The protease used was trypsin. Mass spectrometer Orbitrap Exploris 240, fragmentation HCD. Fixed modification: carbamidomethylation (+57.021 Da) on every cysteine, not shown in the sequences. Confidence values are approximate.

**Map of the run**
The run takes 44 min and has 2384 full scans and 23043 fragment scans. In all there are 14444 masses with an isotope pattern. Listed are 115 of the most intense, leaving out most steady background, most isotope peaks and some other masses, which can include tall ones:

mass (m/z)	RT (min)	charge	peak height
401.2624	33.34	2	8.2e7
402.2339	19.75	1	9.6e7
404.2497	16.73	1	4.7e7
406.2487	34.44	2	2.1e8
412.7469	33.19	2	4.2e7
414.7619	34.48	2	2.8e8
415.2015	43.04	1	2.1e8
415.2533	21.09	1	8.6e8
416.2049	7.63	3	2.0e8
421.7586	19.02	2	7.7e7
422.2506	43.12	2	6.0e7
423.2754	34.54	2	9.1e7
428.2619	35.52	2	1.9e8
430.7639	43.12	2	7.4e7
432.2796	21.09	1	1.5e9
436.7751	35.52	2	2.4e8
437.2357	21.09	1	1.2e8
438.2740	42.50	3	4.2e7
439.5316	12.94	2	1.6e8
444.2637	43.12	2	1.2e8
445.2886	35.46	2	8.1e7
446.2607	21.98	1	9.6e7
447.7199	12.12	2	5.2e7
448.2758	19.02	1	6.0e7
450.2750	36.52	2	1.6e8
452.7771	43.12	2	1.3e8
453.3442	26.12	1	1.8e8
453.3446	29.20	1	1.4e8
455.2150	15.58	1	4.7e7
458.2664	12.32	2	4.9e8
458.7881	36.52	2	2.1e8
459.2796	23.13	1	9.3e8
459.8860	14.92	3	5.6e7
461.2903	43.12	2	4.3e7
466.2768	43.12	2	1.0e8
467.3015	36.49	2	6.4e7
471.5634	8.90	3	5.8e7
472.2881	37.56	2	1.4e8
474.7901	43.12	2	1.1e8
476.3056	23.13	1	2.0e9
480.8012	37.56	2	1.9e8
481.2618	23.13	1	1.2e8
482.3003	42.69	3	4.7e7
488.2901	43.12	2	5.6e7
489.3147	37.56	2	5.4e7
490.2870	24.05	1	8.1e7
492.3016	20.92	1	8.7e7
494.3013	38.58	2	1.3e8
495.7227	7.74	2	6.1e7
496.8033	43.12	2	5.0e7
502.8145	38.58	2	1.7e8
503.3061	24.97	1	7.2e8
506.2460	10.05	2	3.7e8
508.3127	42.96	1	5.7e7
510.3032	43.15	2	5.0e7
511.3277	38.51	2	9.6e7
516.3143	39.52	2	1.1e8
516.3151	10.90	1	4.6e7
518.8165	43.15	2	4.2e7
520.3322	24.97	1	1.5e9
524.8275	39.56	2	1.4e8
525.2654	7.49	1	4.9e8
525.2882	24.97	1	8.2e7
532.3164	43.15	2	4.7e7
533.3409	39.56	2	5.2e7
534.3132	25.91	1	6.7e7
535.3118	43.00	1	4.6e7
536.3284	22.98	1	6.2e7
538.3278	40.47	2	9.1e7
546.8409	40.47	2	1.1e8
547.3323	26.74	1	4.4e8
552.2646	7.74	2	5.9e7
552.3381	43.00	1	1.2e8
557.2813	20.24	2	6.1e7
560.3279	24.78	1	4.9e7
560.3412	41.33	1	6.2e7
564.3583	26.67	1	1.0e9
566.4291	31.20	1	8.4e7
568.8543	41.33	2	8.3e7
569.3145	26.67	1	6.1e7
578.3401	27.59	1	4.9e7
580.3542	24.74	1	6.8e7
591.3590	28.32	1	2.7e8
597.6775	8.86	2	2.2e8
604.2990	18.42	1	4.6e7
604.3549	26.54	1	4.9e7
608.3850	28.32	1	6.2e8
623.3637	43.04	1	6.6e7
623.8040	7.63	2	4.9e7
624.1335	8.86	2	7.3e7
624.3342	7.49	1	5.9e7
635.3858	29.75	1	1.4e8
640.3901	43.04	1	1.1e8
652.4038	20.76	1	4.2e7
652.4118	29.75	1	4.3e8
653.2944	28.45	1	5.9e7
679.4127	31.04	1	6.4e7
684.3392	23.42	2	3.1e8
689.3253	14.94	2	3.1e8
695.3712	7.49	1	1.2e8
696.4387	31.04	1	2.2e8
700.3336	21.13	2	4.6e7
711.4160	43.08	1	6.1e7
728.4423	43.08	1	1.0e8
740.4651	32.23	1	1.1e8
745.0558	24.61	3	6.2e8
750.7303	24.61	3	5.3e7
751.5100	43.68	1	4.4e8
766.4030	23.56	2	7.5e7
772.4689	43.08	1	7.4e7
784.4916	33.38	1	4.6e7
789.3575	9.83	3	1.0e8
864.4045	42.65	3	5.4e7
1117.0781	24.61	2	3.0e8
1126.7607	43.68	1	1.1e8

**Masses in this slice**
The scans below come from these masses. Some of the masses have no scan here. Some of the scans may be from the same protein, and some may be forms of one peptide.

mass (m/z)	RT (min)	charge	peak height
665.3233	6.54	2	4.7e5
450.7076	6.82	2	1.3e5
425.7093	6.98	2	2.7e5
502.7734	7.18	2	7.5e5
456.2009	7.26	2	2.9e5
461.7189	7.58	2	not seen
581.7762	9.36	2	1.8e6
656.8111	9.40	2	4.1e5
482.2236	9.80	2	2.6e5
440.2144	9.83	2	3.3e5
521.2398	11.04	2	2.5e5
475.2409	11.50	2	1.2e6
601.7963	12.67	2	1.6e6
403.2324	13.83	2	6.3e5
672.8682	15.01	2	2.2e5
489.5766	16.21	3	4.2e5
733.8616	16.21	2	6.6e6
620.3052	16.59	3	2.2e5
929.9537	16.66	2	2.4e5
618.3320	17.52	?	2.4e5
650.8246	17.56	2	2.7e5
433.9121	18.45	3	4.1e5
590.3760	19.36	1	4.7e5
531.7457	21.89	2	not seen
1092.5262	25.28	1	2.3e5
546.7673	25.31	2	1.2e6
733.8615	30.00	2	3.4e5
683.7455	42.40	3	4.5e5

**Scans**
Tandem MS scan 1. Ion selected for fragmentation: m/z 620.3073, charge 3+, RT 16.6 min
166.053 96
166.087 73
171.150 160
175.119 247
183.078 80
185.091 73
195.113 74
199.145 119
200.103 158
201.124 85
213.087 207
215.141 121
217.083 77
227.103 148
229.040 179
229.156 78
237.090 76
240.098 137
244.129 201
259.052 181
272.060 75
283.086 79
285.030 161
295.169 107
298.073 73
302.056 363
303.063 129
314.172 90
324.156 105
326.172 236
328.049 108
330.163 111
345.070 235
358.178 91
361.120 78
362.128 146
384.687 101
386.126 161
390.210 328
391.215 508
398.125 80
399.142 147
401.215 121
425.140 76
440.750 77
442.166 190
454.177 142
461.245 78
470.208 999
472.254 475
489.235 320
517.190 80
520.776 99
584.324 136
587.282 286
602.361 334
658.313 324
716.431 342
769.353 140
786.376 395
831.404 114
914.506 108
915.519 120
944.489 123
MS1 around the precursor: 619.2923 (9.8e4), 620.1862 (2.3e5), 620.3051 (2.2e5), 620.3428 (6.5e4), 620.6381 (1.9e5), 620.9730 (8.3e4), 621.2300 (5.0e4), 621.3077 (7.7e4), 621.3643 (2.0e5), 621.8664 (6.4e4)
Peaks accounted for:
mz,ion
175.119,y1
401.215,y3
472.254,y4
587.282,y5
658.313,y6
786.376,y7
199.145,b2
831.404,b8
944.489,b9
769.353,y7-NH3
384.687,y7-H2O 2+
171.150,a2
Best hit: VVVM(+15.99)SQGNIEQADAPER
Certainty: 0.99

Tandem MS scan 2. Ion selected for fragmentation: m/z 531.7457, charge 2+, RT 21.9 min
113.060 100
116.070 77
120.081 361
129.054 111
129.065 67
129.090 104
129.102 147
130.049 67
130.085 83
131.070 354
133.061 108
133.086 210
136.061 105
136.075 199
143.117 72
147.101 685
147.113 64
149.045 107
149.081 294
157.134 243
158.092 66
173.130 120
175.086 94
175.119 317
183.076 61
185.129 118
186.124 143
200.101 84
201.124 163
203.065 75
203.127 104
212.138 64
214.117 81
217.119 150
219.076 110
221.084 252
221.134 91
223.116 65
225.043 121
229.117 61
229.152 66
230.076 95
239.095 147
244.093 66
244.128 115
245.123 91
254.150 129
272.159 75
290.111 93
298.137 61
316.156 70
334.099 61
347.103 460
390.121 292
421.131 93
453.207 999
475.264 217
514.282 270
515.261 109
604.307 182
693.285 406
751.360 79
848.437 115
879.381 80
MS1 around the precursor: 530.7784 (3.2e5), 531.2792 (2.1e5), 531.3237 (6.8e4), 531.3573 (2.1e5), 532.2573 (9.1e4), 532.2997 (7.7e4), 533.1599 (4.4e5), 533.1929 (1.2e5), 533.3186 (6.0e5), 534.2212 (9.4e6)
Peaks accounted for:
mz,ion
175.119,y1
475.264,y4
604.307,y5
751.360,y6
183.076,b2
158.092,y1-NH3
120.081,imm F
Best hit: (-17.03)-QAEFESNVR
Certainty: 0.90

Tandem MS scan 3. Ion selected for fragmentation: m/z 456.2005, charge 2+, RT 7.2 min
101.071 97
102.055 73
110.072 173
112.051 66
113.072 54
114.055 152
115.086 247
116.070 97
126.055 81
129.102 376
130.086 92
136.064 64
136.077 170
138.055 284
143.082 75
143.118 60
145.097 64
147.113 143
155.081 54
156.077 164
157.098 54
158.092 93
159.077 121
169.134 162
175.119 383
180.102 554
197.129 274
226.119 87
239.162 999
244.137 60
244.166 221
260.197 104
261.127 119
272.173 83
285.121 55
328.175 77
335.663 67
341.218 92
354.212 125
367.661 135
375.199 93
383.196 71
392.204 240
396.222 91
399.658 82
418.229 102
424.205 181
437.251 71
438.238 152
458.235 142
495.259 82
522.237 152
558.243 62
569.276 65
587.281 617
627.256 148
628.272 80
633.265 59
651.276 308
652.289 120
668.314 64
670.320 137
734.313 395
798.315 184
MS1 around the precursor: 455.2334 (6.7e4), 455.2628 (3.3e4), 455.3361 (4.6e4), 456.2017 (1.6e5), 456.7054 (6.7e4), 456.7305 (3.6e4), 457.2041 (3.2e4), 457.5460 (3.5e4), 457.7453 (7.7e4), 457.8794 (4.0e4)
Peaks accounted for:
mz,ion
175.119,y1
375.199,y3
522.237,y4
651.276,y5
798.315,y6
399.658,y6 2+
261.127,b2
158.092,y1-NH3
458.235,y4-CH4SO
587.281,y5-CH4SO
633.265,y5-H2O
734.313,y6-CH4SO
367.661,y6-CH4SO 2+
197.129,b2-CH4SO
424.205,parent-CH4SO 2+
102.055,imm E
Best hit: LM(+15.99)EM(+15.99)AER
Certainty: 0.90

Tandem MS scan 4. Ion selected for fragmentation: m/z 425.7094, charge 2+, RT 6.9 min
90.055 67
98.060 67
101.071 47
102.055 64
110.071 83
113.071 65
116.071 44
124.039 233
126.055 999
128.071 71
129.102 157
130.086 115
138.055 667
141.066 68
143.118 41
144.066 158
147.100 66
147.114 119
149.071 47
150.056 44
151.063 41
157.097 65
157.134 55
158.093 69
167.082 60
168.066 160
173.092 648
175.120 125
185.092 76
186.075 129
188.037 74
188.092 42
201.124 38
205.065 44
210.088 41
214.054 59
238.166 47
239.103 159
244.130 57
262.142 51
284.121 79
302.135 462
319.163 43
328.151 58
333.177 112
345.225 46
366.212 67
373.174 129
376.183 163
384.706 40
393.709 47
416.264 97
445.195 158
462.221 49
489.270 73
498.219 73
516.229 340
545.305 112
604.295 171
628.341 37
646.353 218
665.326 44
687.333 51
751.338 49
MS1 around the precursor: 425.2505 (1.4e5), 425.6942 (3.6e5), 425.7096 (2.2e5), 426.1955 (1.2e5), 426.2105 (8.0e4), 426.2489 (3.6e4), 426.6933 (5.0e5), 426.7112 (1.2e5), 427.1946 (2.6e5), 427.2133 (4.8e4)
Peaks accounted for:
mz,ion
175.120,y1
345.225,y3
416.264,y4
545.305,y5
646.353,y6
205.065,b2
158.093,y1-NH3
628.341,y6-H2O
141.066,b2-CH4SO
393.709,parent-CH4SO 2+
102.055,imm E
Best hit: GM(+15.99)TEAVAR
Certainty: 0.90
Likely also present: TM(+15.99)DIGGDK [z=2] - y1 147.114, y2 262.142, y3 319.163, y4 376.183, y5 489.270, y6 604.295

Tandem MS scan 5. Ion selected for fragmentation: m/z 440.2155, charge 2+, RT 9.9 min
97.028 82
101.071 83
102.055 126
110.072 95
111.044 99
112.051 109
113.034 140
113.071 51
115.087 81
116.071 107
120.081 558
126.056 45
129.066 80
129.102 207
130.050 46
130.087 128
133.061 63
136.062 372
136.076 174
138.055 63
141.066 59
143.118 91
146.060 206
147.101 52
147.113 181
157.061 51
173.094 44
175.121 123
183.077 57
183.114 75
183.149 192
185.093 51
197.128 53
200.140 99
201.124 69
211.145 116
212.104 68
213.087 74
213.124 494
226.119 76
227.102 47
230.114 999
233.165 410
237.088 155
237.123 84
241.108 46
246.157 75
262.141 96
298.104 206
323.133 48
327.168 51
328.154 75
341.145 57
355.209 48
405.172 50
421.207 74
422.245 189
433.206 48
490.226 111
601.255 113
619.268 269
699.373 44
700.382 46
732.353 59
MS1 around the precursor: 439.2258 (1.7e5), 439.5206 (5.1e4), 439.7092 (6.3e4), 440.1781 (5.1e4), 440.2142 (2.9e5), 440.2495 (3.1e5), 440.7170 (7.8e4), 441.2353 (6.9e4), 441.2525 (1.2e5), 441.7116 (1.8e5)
Peaks accounted for:
mz,ion
147.113,y1
262.141,y2
433.206,y4
490.226,y5
619.268,y6
732.353,y7
129.102,y1-H2O
130.087,y1-NH3
233.165,a2
102.055,imm E
120.081,imm F
Best hit: FIEGGNDK
Certainty: 0.99

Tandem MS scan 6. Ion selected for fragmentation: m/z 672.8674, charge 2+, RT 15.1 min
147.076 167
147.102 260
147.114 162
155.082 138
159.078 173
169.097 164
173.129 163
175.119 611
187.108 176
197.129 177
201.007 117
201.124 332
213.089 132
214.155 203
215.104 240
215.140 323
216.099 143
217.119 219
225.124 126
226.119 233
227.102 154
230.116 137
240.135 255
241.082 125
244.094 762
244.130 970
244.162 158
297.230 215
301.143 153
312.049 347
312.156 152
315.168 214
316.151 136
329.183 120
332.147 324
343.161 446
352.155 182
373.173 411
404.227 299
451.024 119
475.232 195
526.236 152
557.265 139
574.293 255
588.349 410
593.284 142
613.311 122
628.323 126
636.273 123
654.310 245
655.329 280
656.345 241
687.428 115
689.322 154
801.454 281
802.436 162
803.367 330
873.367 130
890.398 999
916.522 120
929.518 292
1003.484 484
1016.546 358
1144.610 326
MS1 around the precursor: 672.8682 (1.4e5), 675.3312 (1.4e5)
Peaks accounted for:
mz,ion
175.119,y1
404.227,y4
588.349,y6
801.454,y8
929.518,y9
1016.546,y10
1144.610,y12
201.124,b2
329.183,b4
240.135,b3-H2O
173.129,a2
216.099,internal-GAS
230.116,internal-TGA
Best hit: VTGASQNVAISAAR
Certainty: 0.99

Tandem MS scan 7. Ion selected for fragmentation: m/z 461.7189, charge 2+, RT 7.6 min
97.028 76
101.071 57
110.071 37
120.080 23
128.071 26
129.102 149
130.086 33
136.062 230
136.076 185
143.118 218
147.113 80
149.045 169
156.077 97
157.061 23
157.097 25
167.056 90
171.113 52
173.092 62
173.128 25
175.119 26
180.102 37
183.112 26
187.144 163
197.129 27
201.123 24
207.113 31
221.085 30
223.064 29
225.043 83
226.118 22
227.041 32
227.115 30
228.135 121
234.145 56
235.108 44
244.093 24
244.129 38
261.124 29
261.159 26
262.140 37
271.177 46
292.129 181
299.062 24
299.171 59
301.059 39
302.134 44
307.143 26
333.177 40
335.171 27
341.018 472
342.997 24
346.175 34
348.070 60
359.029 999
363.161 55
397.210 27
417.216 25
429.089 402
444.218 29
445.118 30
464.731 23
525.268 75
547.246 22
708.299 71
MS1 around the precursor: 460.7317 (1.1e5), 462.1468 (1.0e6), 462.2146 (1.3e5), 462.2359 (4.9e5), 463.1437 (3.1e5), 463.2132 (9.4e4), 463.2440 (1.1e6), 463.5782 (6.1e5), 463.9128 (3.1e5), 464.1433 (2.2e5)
Peaks accounted for:
mz,ion
147.113,y1
307.143,y2
708.299,y6
129.102,y1-H2O
130.086,y1-NH3
302.134,y5-H2O 2+
197.129,b2-H2O
187.144,a2
101.071,imm Q
Best hit: TLSDQACK
Certainty: 0.90

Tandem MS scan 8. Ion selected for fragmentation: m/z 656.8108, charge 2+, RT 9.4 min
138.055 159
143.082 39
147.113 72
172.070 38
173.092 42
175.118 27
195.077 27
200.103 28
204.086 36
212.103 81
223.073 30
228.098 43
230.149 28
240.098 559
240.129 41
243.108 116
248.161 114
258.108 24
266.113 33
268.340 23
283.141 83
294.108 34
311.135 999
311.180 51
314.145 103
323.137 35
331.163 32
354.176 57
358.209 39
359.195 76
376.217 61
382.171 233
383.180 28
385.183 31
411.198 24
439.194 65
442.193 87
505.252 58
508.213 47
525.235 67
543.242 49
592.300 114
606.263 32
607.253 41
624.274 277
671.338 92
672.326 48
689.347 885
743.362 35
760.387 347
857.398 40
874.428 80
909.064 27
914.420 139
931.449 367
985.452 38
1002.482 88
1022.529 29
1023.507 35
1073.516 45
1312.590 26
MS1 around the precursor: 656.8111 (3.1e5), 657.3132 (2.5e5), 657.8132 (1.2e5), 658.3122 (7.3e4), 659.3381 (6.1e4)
Peaks accounted for:
mz,ion
147.113,y1
248.161,y2
376.217,y3
592.300,y5
689.347,y6
760.387,y7
874.428,y8
931.449,y9
1002.482,y10
1073.516,y11
240.098,b2
311.135,b3
382.171,b4
439.194,b5
624.274,b7
230.149,y2-H2O
358.209,y3-H2O
359.195,y3-NH3
671.338,y6-H2O
672.326,y6-NH3
743.362,y7-NH3
857.398,y8-NH3
914.420,y9-NH3
985.452,y10-NH3
223.073,b2-NH3
294.108,b3-NH3
606.263,b7-H2O
607.253,b7-NH3
212.103,a2
283.141,a3
354.176,a4
411.198,a5
143.082,internal-AA
172.070,internal-GN
200.103,internal-QA
243.108,internal-AGN
258.108,internal-EQ
314.145,internal-AAGN
442.193,internal-PSEQ
543.242,internal-PSEQT
Best hit: (-17.03)-QQAAGNAPSEQTK
Certainty: 0.99

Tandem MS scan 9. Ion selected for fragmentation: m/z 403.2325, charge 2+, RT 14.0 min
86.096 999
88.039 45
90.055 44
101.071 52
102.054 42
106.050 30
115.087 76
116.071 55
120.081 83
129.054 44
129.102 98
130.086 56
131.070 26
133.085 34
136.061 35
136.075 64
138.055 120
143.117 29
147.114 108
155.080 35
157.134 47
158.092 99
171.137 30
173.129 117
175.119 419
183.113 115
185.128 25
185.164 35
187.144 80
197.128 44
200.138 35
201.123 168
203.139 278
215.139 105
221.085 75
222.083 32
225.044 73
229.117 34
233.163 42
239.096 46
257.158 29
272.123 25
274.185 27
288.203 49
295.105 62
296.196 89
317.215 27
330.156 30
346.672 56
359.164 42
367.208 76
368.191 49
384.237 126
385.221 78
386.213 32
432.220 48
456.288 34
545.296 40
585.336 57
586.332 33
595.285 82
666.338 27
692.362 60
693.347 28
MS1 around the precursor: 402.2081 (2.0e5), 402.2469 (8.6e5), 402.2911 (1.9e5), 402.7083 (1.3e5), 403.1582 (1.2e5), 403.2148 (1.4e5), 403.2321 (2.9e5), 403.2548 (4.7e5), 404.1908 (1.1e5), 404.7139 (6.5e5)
Peaks accounted for:
mz,ion
147.114,y1
317.215,y3
545.296,y6
692.362,y7
432.220,b4
129.102,y1-H2O
130.086,y1-NH3
233.163,a2
86.096,imm L/I
120.081,imm F
Best hit: IFNGGAVK
Certainty: 0.98

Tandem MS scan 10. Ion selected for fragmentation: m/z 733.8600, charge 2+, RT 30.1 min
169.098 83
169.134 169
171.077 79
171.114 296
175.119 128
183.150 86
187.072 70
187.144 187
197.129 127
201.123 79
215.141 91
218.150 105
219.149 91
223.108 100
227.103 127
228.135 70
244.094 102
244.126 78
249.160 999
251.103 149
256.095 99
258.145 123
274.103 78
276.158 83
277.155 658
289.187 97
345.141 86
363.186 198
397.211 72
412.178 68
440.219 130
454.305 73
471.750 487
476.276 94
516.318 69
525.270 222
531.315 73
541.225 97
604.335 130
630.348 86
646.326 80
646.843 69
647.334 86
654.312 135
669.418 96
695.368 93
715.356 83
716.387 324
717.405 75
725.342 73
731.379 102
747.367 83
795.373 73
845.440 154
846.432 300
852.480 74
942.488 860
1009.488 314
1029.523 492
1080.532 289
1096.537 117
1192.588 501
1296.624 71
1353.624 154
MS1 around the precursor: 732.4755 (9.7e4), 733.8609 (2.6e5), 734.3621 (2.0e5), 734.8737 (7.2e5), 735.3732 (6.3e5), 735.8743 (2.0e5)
Peaks accounted for:
mz,ion
276.158,y2
363.186,y3
476.276,y4
604.335,y5
846.432,y7
1009.488,y8
1080.532,y9
1296.624,y11
1353.624,y12
171.114,b2
258.145,b3
715.356,y6-NH3
440.219,b5-H2O
725.342,parent-NH3 2+
256.095,internal-GSE-H2O
274.103,internal-GSE
345.141,internal-GSEA
Best hit: IGSEAYNQQLSEK
Certainty: 0.99

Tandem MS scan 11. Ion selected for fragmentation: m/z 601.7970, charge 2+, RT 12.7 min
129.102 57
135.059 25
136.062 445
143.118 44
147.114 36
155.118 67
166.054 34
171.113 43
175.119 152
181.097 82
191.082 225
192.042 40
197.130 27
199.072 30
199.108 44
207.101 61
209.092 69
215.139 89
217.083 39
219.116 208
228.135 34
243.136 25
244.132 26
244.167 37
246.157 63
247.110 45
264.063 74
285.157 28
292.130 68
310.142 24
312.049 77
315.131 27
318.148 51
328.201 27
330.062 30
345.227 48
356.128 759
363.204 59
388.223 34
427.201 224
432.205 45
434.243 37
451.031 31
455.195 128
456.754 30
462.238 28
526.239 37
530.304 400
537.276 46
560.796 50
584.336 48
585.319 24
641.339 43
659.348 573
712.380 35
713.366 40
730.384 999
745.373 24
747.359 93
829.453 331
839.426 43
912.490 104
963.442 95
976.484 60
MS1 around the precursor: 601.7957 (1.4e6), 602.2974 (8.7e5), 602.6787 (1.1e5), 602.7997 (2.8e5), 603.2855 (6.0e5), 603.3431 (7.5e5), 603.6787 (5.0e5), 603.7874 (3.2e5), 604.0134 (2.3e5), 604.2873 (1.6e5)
Peaks accounted for:
mz,ion
175.119,y1
246.157,y2
345.227,y3
530.304,y5
659.348,y6
730.384,y7
829.453,y8
976.484,y9
537.276,y10 2+
328.201,y3-NH3
641.339,y6-H2O
712.380,y7-H2O
912.490,y9-CH4SO
209.092,b2-H2O
310.142,b3-CH4SO
356.128,b3-H2O
455.195,b4-H2O
199.108,a2
143.118,internal-VA-CO
171.113,internal-VA
219.116,internal-M(+15.99)V-CO
228.135,internal-QV
247.110,internal-M(+15.99)V
285.157,internal-GQV
315.131,internal-EGQ
318.148,internal-M(+15.99)VA
Best hit: EPM(+15.99)VAEGQVAR
Certainty: 0.99

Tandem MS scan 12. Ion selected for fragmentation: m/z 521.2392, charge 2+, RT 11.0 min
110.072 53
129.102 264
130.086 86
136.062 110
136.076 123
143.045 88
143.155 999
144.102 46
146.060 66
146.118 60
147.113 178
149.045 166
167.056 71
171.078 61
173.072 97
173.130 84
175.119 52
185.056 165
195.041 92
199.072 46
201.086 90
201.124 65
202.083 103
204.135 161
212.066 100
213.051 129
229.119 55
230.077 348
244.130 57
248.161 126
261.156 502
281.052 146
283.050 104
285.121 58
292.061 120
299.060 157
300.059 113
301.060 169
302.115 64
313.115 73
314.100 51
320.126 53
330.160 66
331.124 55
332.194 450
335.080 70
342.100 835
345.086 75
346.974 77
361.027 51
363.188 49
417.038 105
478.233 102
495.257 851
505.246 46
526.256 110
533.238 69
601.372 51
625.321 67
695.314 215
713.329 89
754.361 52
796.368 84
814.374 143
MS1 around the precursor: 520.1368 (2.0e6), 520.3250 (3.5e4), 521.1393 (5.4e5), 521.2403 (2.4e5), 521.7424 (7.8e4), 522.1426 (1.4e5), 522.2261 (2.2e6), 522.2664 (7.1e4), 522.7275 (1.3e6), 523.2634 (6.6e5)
Peaks accounted for:
mz,ion
147.113,y1
248.161,y2
363.188,y3
526.256,y4
625.321,y5
754.361,y6
129.102,y1-H2O
130.086,y1-NH3
199.072,b2-H2O
136.076,imm Y
Best hit: ESAEVYDTK
Certainty: 0.90

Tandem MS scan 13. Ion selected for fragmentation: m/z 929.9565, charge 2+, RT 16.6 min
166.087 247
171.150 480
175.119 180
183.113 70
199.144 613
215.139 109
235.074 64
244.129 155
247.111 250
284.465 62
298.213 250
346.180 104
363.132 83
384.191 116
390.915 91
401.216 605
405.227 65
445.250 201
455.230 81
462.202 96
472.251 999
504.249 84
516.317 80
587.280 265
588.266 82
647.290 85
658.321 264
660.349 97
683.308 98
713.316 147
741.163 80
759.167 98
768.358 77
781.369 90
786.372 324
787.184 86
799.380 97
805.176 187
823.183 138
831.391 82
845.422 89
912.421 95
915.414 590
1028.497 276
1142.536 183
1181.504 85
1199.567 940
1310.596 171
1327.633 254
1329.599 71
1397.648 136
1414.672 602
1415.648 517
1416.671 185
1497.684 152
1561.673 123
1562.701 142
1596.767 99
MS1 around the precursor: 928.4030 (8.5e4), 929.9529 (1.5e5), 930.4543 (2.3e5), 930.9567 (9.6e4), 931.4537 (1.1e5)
The same neutral mass as scan 1, at another charge and at about the same time. The peaks in common include that scan's b2, b8, y1, y3, y4, y5, y6 and y7.
Peaks accounted for:
mz,ion
175.119,y1
401.216,y3
472.251,y4
587.280,y5
658.321,y6
786.372,y7
915.414,y8
1028.497,y9
1142.536,y10
1199.567,y11
1327.633,y12
1414.672,y13
1561.673,y14
199.144,b2
298.213,b3
445.250,b4
660.349,b6
831.391,b8
384.191,y3-NH3
455.230,y4-NH3
768.358,y7-H2O
1310.596,y12-NH3
1397.648,y13-NH3
1596.767,y15-CH4SO
171.150,a2
235.074,internal-M(+15.99)S
247.111,internal-VM(+15.99)
346.180,internal-VVM(+15.99)
363.132,internal-M(+15.99)SQ
462.202,internal-VM(+15.99)SQ
Best hit: VVVM(+15.99)SQGNIEQADAPER
Certainty: 0.99

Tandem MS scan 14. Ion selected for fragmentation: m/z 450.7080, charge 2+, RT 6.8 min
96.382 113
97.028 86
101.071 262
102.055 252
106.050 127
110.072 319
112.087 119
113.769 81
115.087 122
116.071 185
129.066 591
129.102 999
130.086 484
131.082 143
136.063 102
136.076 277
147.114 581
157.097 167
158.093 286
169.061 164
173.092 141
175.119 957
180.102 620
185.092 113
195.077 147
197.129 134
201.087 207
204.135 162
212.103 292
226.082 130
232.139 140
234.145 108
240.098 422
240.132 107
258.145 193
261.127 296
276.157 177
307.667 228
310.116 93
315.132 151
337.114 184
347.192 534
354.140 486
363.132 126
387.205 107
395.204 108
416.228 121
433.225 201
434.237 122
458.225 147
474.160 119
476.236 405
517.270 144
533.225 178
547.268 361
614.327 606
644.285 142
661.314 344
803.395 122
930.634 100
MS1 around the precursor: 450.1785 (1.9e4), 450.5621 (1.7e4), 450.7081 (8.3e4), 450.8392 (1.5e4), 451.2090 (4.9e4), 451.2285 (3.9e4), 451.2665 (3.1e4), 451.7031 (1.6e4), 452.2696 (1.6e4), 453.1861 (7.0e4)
Peaks accounted for:
mz,ion
147.114,y1
276.157,y2
347.192,y3
476.236,y4
547.268,y5
661.314,y6
240.098,b2
354.140,b3
129.102,y1-H2O
130.086,y1-NH3
258.145,y2-H2O
458.225,y4-H2O
644.285,y6-NH3
337.114,b3-NH3
212.103,a2
315.132,internal-NAE
101.071,imm Q
102.055,imm E
Best hit: (-17.03)-QQNAEAEK
Certainty: 0.99

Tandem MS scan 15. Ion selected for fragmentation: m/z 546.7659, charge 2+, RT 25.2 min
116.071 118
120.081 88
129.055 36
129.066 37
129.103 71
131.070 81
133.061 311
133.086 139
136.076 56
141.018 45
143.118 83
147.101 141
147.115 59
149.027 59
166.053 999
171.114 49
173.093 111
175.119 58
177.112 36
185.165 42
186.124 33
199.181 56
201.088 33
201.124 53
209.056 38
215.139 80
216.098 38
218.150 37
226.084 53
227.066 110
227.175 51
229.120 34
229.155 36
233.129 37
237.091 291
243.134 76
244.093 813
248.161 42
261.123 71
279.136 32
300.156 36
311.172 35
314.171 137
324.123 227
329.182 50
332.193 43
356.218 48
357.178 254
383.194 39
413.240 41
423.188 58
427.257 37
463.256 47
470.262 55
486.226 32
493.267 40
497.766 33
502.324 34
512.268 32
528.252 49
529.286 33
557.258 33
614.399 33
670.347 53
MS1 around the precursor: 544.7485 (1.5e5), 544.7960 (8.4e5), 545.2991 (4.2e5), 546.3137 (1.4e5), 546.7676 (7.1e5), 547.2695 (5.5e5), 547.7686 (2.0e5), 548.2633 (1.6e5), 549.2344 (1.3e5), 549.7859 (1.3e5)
Peaks accounted for:
mz,ion
166.053,y1
237.091,y2
324.123,y3
423.188,y4
244.093,b2
357.178,b3
470.262,b4
670.347,b6
173.093,y2-CH4SO
226.084,b2-H2O
227.066,b2-NH3
216.098,a2
329.182,a3
143.118,internal-AV-CO
171.114,internal-AV
199.181,internal-II-CO
201.088,internal-EA
215.139,internal-IE-CO
227.175,internal-II
243.134,internal-IE
300.156,internal-EAV
314.171,internal-IEA
356.218,internal-IIE
413.240,internal-IEAV
427.257,internal-IIEA
Best hit: DQIIEAVSAM(+15.99)
Certainty: 0.99

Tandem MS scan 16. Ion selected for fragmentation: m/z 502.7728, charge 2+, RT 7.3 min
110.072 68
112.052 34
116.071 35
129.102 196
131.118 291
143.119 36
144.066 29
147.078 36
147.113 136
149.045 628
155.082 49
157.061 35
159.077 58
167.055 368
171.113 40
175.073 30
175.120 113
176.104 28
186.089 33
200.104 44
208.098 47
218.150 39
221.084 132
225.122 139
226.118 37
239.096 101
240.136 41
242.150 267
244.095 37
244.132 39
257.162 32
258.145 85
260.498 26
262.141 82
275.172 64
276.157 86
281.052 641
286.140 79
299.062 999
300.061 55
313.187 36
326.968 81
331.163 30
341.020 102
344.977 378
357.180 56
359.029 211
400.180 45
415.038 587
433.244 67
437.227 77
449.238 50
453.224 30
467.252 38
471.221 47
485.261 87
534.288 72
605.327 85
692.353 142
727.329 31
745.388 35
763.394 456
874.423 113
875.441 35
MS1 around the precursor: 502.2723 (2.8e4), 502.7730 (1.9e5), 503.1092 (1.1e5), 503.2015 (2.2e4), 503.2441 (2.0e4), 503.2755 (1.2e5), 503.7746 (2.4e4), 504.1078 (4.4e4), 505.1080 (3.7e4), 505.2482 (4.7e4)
Peaks accounted for:
mz,ion
147.113,y1
275.172,y2
433.244,y4
534.288,y5
605.327,y6
692.353,y7
763.394,y8
242.150,b2
313.187,b3
129.102,y1-H2O
257.162,y2-H2O
258.145,y2-NH3
745.388,y8-H2O
874.423,y9-NH3
437.227,y9-H2O 2+
225.122,b2-NH3
331.163,internal-ASAT
Best hit: LQASATSAQK
Certainty: 0.99

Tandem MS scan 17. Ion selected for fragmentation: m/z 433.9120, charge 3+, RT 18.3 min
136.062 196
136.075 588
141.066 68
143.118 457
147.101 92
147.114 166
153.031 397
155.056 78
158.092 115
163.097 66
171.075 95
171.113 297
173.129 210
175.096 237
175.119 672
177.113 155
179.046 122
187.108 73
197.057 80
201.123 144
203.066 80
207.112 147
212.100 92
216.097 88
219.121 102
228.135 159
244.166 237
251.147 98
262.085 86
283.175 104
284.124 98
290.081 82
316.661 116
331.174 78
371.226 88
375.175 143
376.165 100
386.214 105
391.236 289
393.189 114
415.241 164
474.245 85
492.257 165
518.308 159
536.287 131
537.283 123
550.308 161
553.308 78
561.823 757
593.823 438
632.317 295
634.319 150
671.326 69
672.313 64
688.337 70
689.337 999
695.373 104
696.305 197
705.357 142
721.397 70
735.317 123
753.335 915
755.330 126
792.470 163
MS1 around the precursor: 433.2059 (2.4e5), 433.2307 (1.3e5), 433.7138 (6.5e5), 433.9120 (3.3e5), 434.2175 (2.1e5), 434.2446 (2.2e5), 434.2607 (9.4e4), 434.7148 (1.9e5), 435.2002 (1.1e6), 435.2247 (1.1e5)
Peaks accounted for:
mz,ion
175.119,y1
386.214,y3
550.308,y9 2+
593.823,y10 2+
201.123,b2
158.092,y1-NH3
792.470,y7-CH4SO
518.308,y9-CH4SO 2+
561.823,y10-CH4SO 2+
173.129,a2
Best hit: ISSRPLM(+15.99)LPNR
Certainty: 0.90

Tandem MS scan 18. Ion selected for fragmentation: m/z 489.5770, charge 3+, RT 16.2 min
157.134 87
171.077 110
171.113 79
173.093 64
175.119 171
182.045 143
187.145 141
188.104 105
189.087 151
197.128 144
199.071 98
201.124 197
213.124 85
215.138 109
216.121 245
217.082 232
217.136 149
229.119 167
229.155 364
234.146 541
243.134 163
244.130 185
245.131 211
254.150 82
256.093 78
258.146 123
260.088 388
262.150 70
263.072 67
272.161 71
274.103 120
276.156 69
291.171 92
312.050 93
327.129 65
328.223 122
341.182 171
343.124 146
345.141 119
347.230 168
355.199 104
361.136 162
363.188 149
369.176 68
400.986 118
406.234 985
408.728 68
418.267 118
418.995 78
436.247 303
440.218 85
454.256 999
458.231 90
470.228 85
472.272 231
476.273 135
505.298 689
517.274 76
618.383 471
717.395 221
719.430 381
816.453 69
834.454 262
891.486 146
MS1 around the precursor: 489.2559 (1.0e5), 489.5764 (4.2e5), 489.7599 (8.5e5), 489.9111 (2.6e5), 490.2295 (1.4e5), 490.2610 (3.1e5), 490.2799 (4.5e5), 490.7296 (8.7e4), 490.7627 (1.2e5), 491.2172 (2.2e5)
The same neutral mass as scan 10, in a different charge state, but 14 min earlier. Recurring here: scan 10's b2, b3, y2, y3 and y4.
Peaks accounted for:
mz,ion
276.156,y2
363.188,y3
476.273,y4
171.113,b2
258.146,b3
458.231,b5
173.093,y3-H2O 2+
369.176,b4-H2O
440.218,b5-H2O
Best hit: IGSEAYNQQLSEK
Certainty: 0.90
Likely also present: SGDTLSAISK [z=2] - y2 234.146, b3 260.088, y3 347.230, b4 361.136, y4 418.267, y5 505.298, y6 618.383, y7 719.430, y8 834.454, y9 891.486

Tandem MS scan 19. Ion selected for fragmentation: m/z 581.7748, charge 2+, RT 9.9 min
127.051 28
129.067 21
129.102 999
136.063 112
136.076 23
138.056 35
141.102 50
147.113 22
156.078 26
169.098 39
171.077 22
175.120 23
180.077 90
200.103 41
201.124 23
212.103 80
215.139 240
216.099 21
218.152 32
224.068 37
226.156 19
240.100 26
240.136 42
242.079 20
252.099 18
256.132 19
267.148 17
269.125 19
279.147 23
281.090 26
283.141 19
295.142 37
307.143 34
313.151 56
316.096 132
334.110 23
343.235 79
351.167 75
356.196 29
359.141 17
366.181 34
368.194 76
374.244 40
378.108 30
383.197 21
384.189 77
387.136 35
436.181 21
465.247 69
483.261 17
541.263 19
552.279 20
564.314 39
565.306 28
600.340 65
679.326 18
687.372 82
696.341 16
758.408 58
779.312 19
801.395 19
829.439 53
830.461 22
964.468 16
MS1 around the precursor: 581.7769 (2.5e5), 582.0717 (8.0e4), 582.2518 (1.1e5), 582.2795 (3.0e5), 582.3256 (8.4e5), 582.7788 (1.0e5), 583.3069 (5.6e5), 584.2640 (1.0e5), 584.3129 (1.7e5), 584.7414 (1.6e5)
Peaks accounted for:
mz,ion
147.113,y1
218.152,y2
374.244,y4
600.340,y6
687.372,y7
758.408,y8
829.439,y9
334.110,b3
129.102,y1-H2O
201.124,y2-NH3
316.096,b3-H2O
387.136,b4-H2O
Best hit: EGM(+15.99)AASPEGVAK
Certainty: 0.99

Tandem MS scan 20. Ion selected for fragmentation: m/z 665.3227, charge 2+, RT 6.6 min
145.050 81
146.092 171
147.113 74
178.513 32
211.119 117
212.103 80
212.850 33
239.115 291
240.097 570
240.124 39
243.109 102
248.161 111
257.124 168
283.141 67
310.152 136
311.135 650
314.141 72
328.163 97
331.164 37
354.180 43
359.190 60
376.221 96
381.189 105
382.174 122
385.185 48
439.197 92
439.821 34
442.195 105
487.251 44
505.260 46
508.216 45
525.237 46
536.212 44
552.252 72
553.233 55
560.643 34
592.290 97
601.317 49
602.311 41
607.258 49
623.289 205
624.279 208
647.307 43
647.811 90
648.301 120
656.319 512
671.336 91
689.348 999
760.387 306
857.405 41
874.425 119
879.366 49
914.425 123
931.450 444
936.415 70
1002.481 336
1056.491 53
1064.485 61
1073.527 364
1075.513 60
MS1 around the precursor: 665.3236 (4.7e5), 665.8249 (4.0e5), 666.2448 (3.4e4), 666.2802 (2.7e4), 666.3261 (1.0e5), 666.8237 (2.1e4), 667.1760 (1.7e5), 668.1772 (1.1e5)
Relative to scan 8, this peptide measures about 17.02 Da heavier. Recurring here: scan 8's y3, y5, y6, y7, y8, y9, y10 and y11. Shifted by that mass: scan 8's b2 to 257.124, b3 to 328.163.
Peaks accounted for:
mz,ion
147.113,y1
248.161,y2
376.221,y3
505.260,y4
592.290,y5
689.348,y6
760.387,y7
874.425,y8
931.450,y9
1002.481,y10
1073.527,y11
257.124,b2
328.163,b3
359.190,y3-NH3
487.251,y4-H2O
671.336,y6-H2O
857.405,y8-NH3
914.425,y9-NH3
1056.491,y11-NH3
239.115,b2-H2O
240.097,b2-NH3
310.152,b3-H2O
311.135,b3-NH3
381.189,b4-H2O
382.174,b4-NH3
439.197,b5-NH3
552.252,b6-H2O
553.233,b6-NH3
623.289,b7-H2O
624.279,b7-NH3
936.415,b10-H2O
1064.485,b11-H2O
656.319,parent-H2O 2+
243.109,internal-AGN
283.141,internal-NAP
442.195,internal-PSEQ
Best hit: QQAAGNAPSEQTK
Certainty: 0.99

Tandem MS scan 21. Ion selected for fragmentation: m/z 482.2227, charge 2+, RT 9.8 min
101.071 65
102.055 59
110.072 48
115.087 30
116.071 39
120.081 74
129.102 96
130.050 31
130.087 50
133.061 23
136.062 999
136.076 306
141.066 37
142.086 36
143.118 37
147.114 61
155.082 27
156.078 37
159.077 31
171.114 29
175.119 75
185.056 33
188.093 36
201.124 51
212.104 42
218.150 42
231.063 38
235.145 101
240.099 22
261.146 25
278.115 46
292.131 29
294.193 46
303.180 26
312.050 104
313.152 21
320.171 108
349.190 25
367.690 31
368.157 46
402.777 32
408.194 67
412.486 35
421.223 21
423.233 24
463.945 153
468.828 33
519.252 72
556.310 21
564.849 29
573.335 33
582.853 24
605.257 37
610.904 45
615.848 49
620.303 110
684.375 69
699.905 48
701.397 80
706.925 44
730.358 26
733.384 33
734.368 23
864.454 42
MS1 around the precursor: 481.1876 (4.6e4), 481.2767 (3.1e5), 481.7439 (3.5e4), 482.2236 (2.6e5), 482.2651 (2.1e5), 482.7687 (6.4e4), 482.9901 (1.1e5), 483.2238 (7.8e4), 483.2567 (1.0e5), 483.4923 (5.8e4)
Peaks accounted for:
mz,ion
175.119,y1
303.180,y2
519.252,y4
620.303,y5
733.384,y6
231.063,b2
101.071,imm Q
102.055,imm E
Best hit: DDLTSEQR
Certainty: 0.90

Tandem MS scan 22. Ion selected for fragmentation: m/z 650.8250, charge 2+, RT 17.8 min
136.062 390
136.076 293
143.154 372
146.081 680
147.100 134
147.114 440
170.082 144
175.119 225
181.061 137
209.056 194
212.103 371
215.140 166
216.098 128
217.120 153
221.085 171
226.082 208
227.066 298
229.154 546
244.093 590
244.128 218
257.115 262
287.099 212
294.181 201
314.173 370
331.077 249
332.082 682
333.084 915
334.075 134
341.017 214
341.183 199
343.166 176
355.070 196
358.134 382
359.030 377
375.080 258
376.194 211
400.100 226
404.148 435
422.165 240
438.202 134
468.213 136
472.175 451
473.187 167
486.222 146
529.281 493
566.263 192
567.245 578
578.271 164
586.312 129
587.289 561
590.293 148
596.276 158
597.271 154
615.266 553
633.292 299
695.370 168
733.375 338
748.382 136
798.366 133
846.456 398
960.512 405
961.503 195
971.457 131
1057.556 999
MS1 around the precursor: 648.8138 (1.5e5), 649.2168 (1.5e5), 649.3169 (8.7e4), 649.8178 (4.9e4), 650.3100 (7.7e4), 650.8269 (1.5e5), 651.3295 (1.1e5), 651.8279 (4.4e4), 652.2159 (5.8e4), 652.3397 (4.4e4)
Peaks accounted for:
mz,ion
147.114,y1
733.375,y6
846.456,y7
960.512,y8
1057.556,y9
529.281,y9 2+
244.093,b2
226.082,b2-H2O
227.066,b2-NH3
216.098,a2
486.222,internal-LNEE
Best hit: DQPNLNEETIK
Certainty: 0.99

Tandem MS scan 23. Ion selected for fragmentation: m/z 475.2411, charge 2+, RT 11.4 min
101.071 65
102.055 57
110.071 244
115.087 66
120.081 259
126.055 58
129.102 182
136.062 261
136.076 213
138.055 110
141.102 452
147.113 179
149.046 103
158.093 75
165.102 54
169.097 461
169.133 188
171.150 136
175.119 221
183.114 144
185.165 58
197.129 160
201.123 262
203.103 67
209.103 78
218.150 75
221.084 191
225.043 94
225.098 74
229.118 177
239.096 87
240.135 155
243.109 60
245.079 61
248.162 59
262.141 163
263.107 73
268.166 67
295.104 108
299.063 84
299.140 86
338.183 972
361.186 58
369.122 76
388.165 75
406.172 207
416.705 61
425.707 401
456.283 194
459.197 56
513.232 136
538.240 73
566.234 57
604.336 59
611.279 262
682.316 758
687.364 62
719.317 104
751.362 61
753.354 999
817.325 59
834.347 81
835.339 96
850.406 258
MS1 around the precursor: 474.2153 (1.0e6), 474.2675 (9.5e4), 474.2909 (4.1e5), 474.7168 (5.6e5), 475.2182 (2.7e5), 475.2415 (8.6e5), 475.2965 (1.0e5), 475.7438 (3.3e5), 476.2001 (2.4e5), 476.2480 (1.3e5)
Peaks accounted for:
mz,ion
175.119,y1
338.183,y2
611.279,y5
682.316,y6
753.354,y7
850.406,y8
425.707,y8 2+
197.129,b2
268.166,b3
158.093,y1-NH3
416.705,y8-H2O 2+
169.133,a2
141.102,internal-PA-CO
169.097,internal-PA
240.135,internal-PAA
513.232,internal-PAAGTD
136.076,imm Y
Best hit: VPAAGTDYR
Certainty: 0.99

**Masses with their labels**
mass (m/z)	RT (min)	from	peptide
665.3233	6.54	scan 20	QQAAGNAPSEQTK
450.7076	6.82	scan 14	(-17.03)-QQNAEAEK
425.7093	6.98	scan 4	GM(+15.99)TEAVAR
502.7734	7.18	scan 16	LQASATSAQK
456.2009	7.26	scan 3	LM(+15.99)EM(+15.99)AER
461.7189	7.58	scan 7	TLSDQACK
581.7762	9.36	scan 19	EGM(+15.99)AASPEGVAK
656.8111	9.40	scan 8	(-17.03)-QQAAGNAPSEQTK
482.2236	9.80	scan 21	DDLTSEQR
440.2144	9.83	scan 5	FIEGGNDK
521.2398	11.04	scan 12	ESAEVYDTK
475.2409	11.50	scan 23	VPAAGTDYR
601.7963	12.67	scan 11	EPM(+15.99)VAEGQVAR
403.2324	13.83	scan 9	IFNGGAVK
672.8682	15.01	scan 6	VTGASQNVAISAAR
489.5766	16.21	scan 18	IGSEAYNQQLSEK
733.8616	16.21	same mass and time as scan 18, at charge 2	IGSEAYNQQLSEK
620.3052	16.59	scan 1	VVVM(+15.99)SQGNIEQADAPER
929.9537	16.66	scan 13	VVVM(+15.99)SQGNIEQADAPER
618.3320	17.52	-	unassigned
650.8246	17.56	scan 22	DQPNLNEETIK
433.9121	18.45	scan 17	ISSRPLM(+15.99)LPNR
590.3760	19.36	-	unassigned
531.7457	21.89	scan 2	(-17.03)-QAEFESNVR
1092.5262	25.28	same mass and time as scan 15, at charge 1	DQIIEAVSAM(+15.99)
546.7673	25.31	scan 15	DQIIEAVSAM(+15.99)
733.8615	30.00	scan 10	IGSEAYNQQLSEK
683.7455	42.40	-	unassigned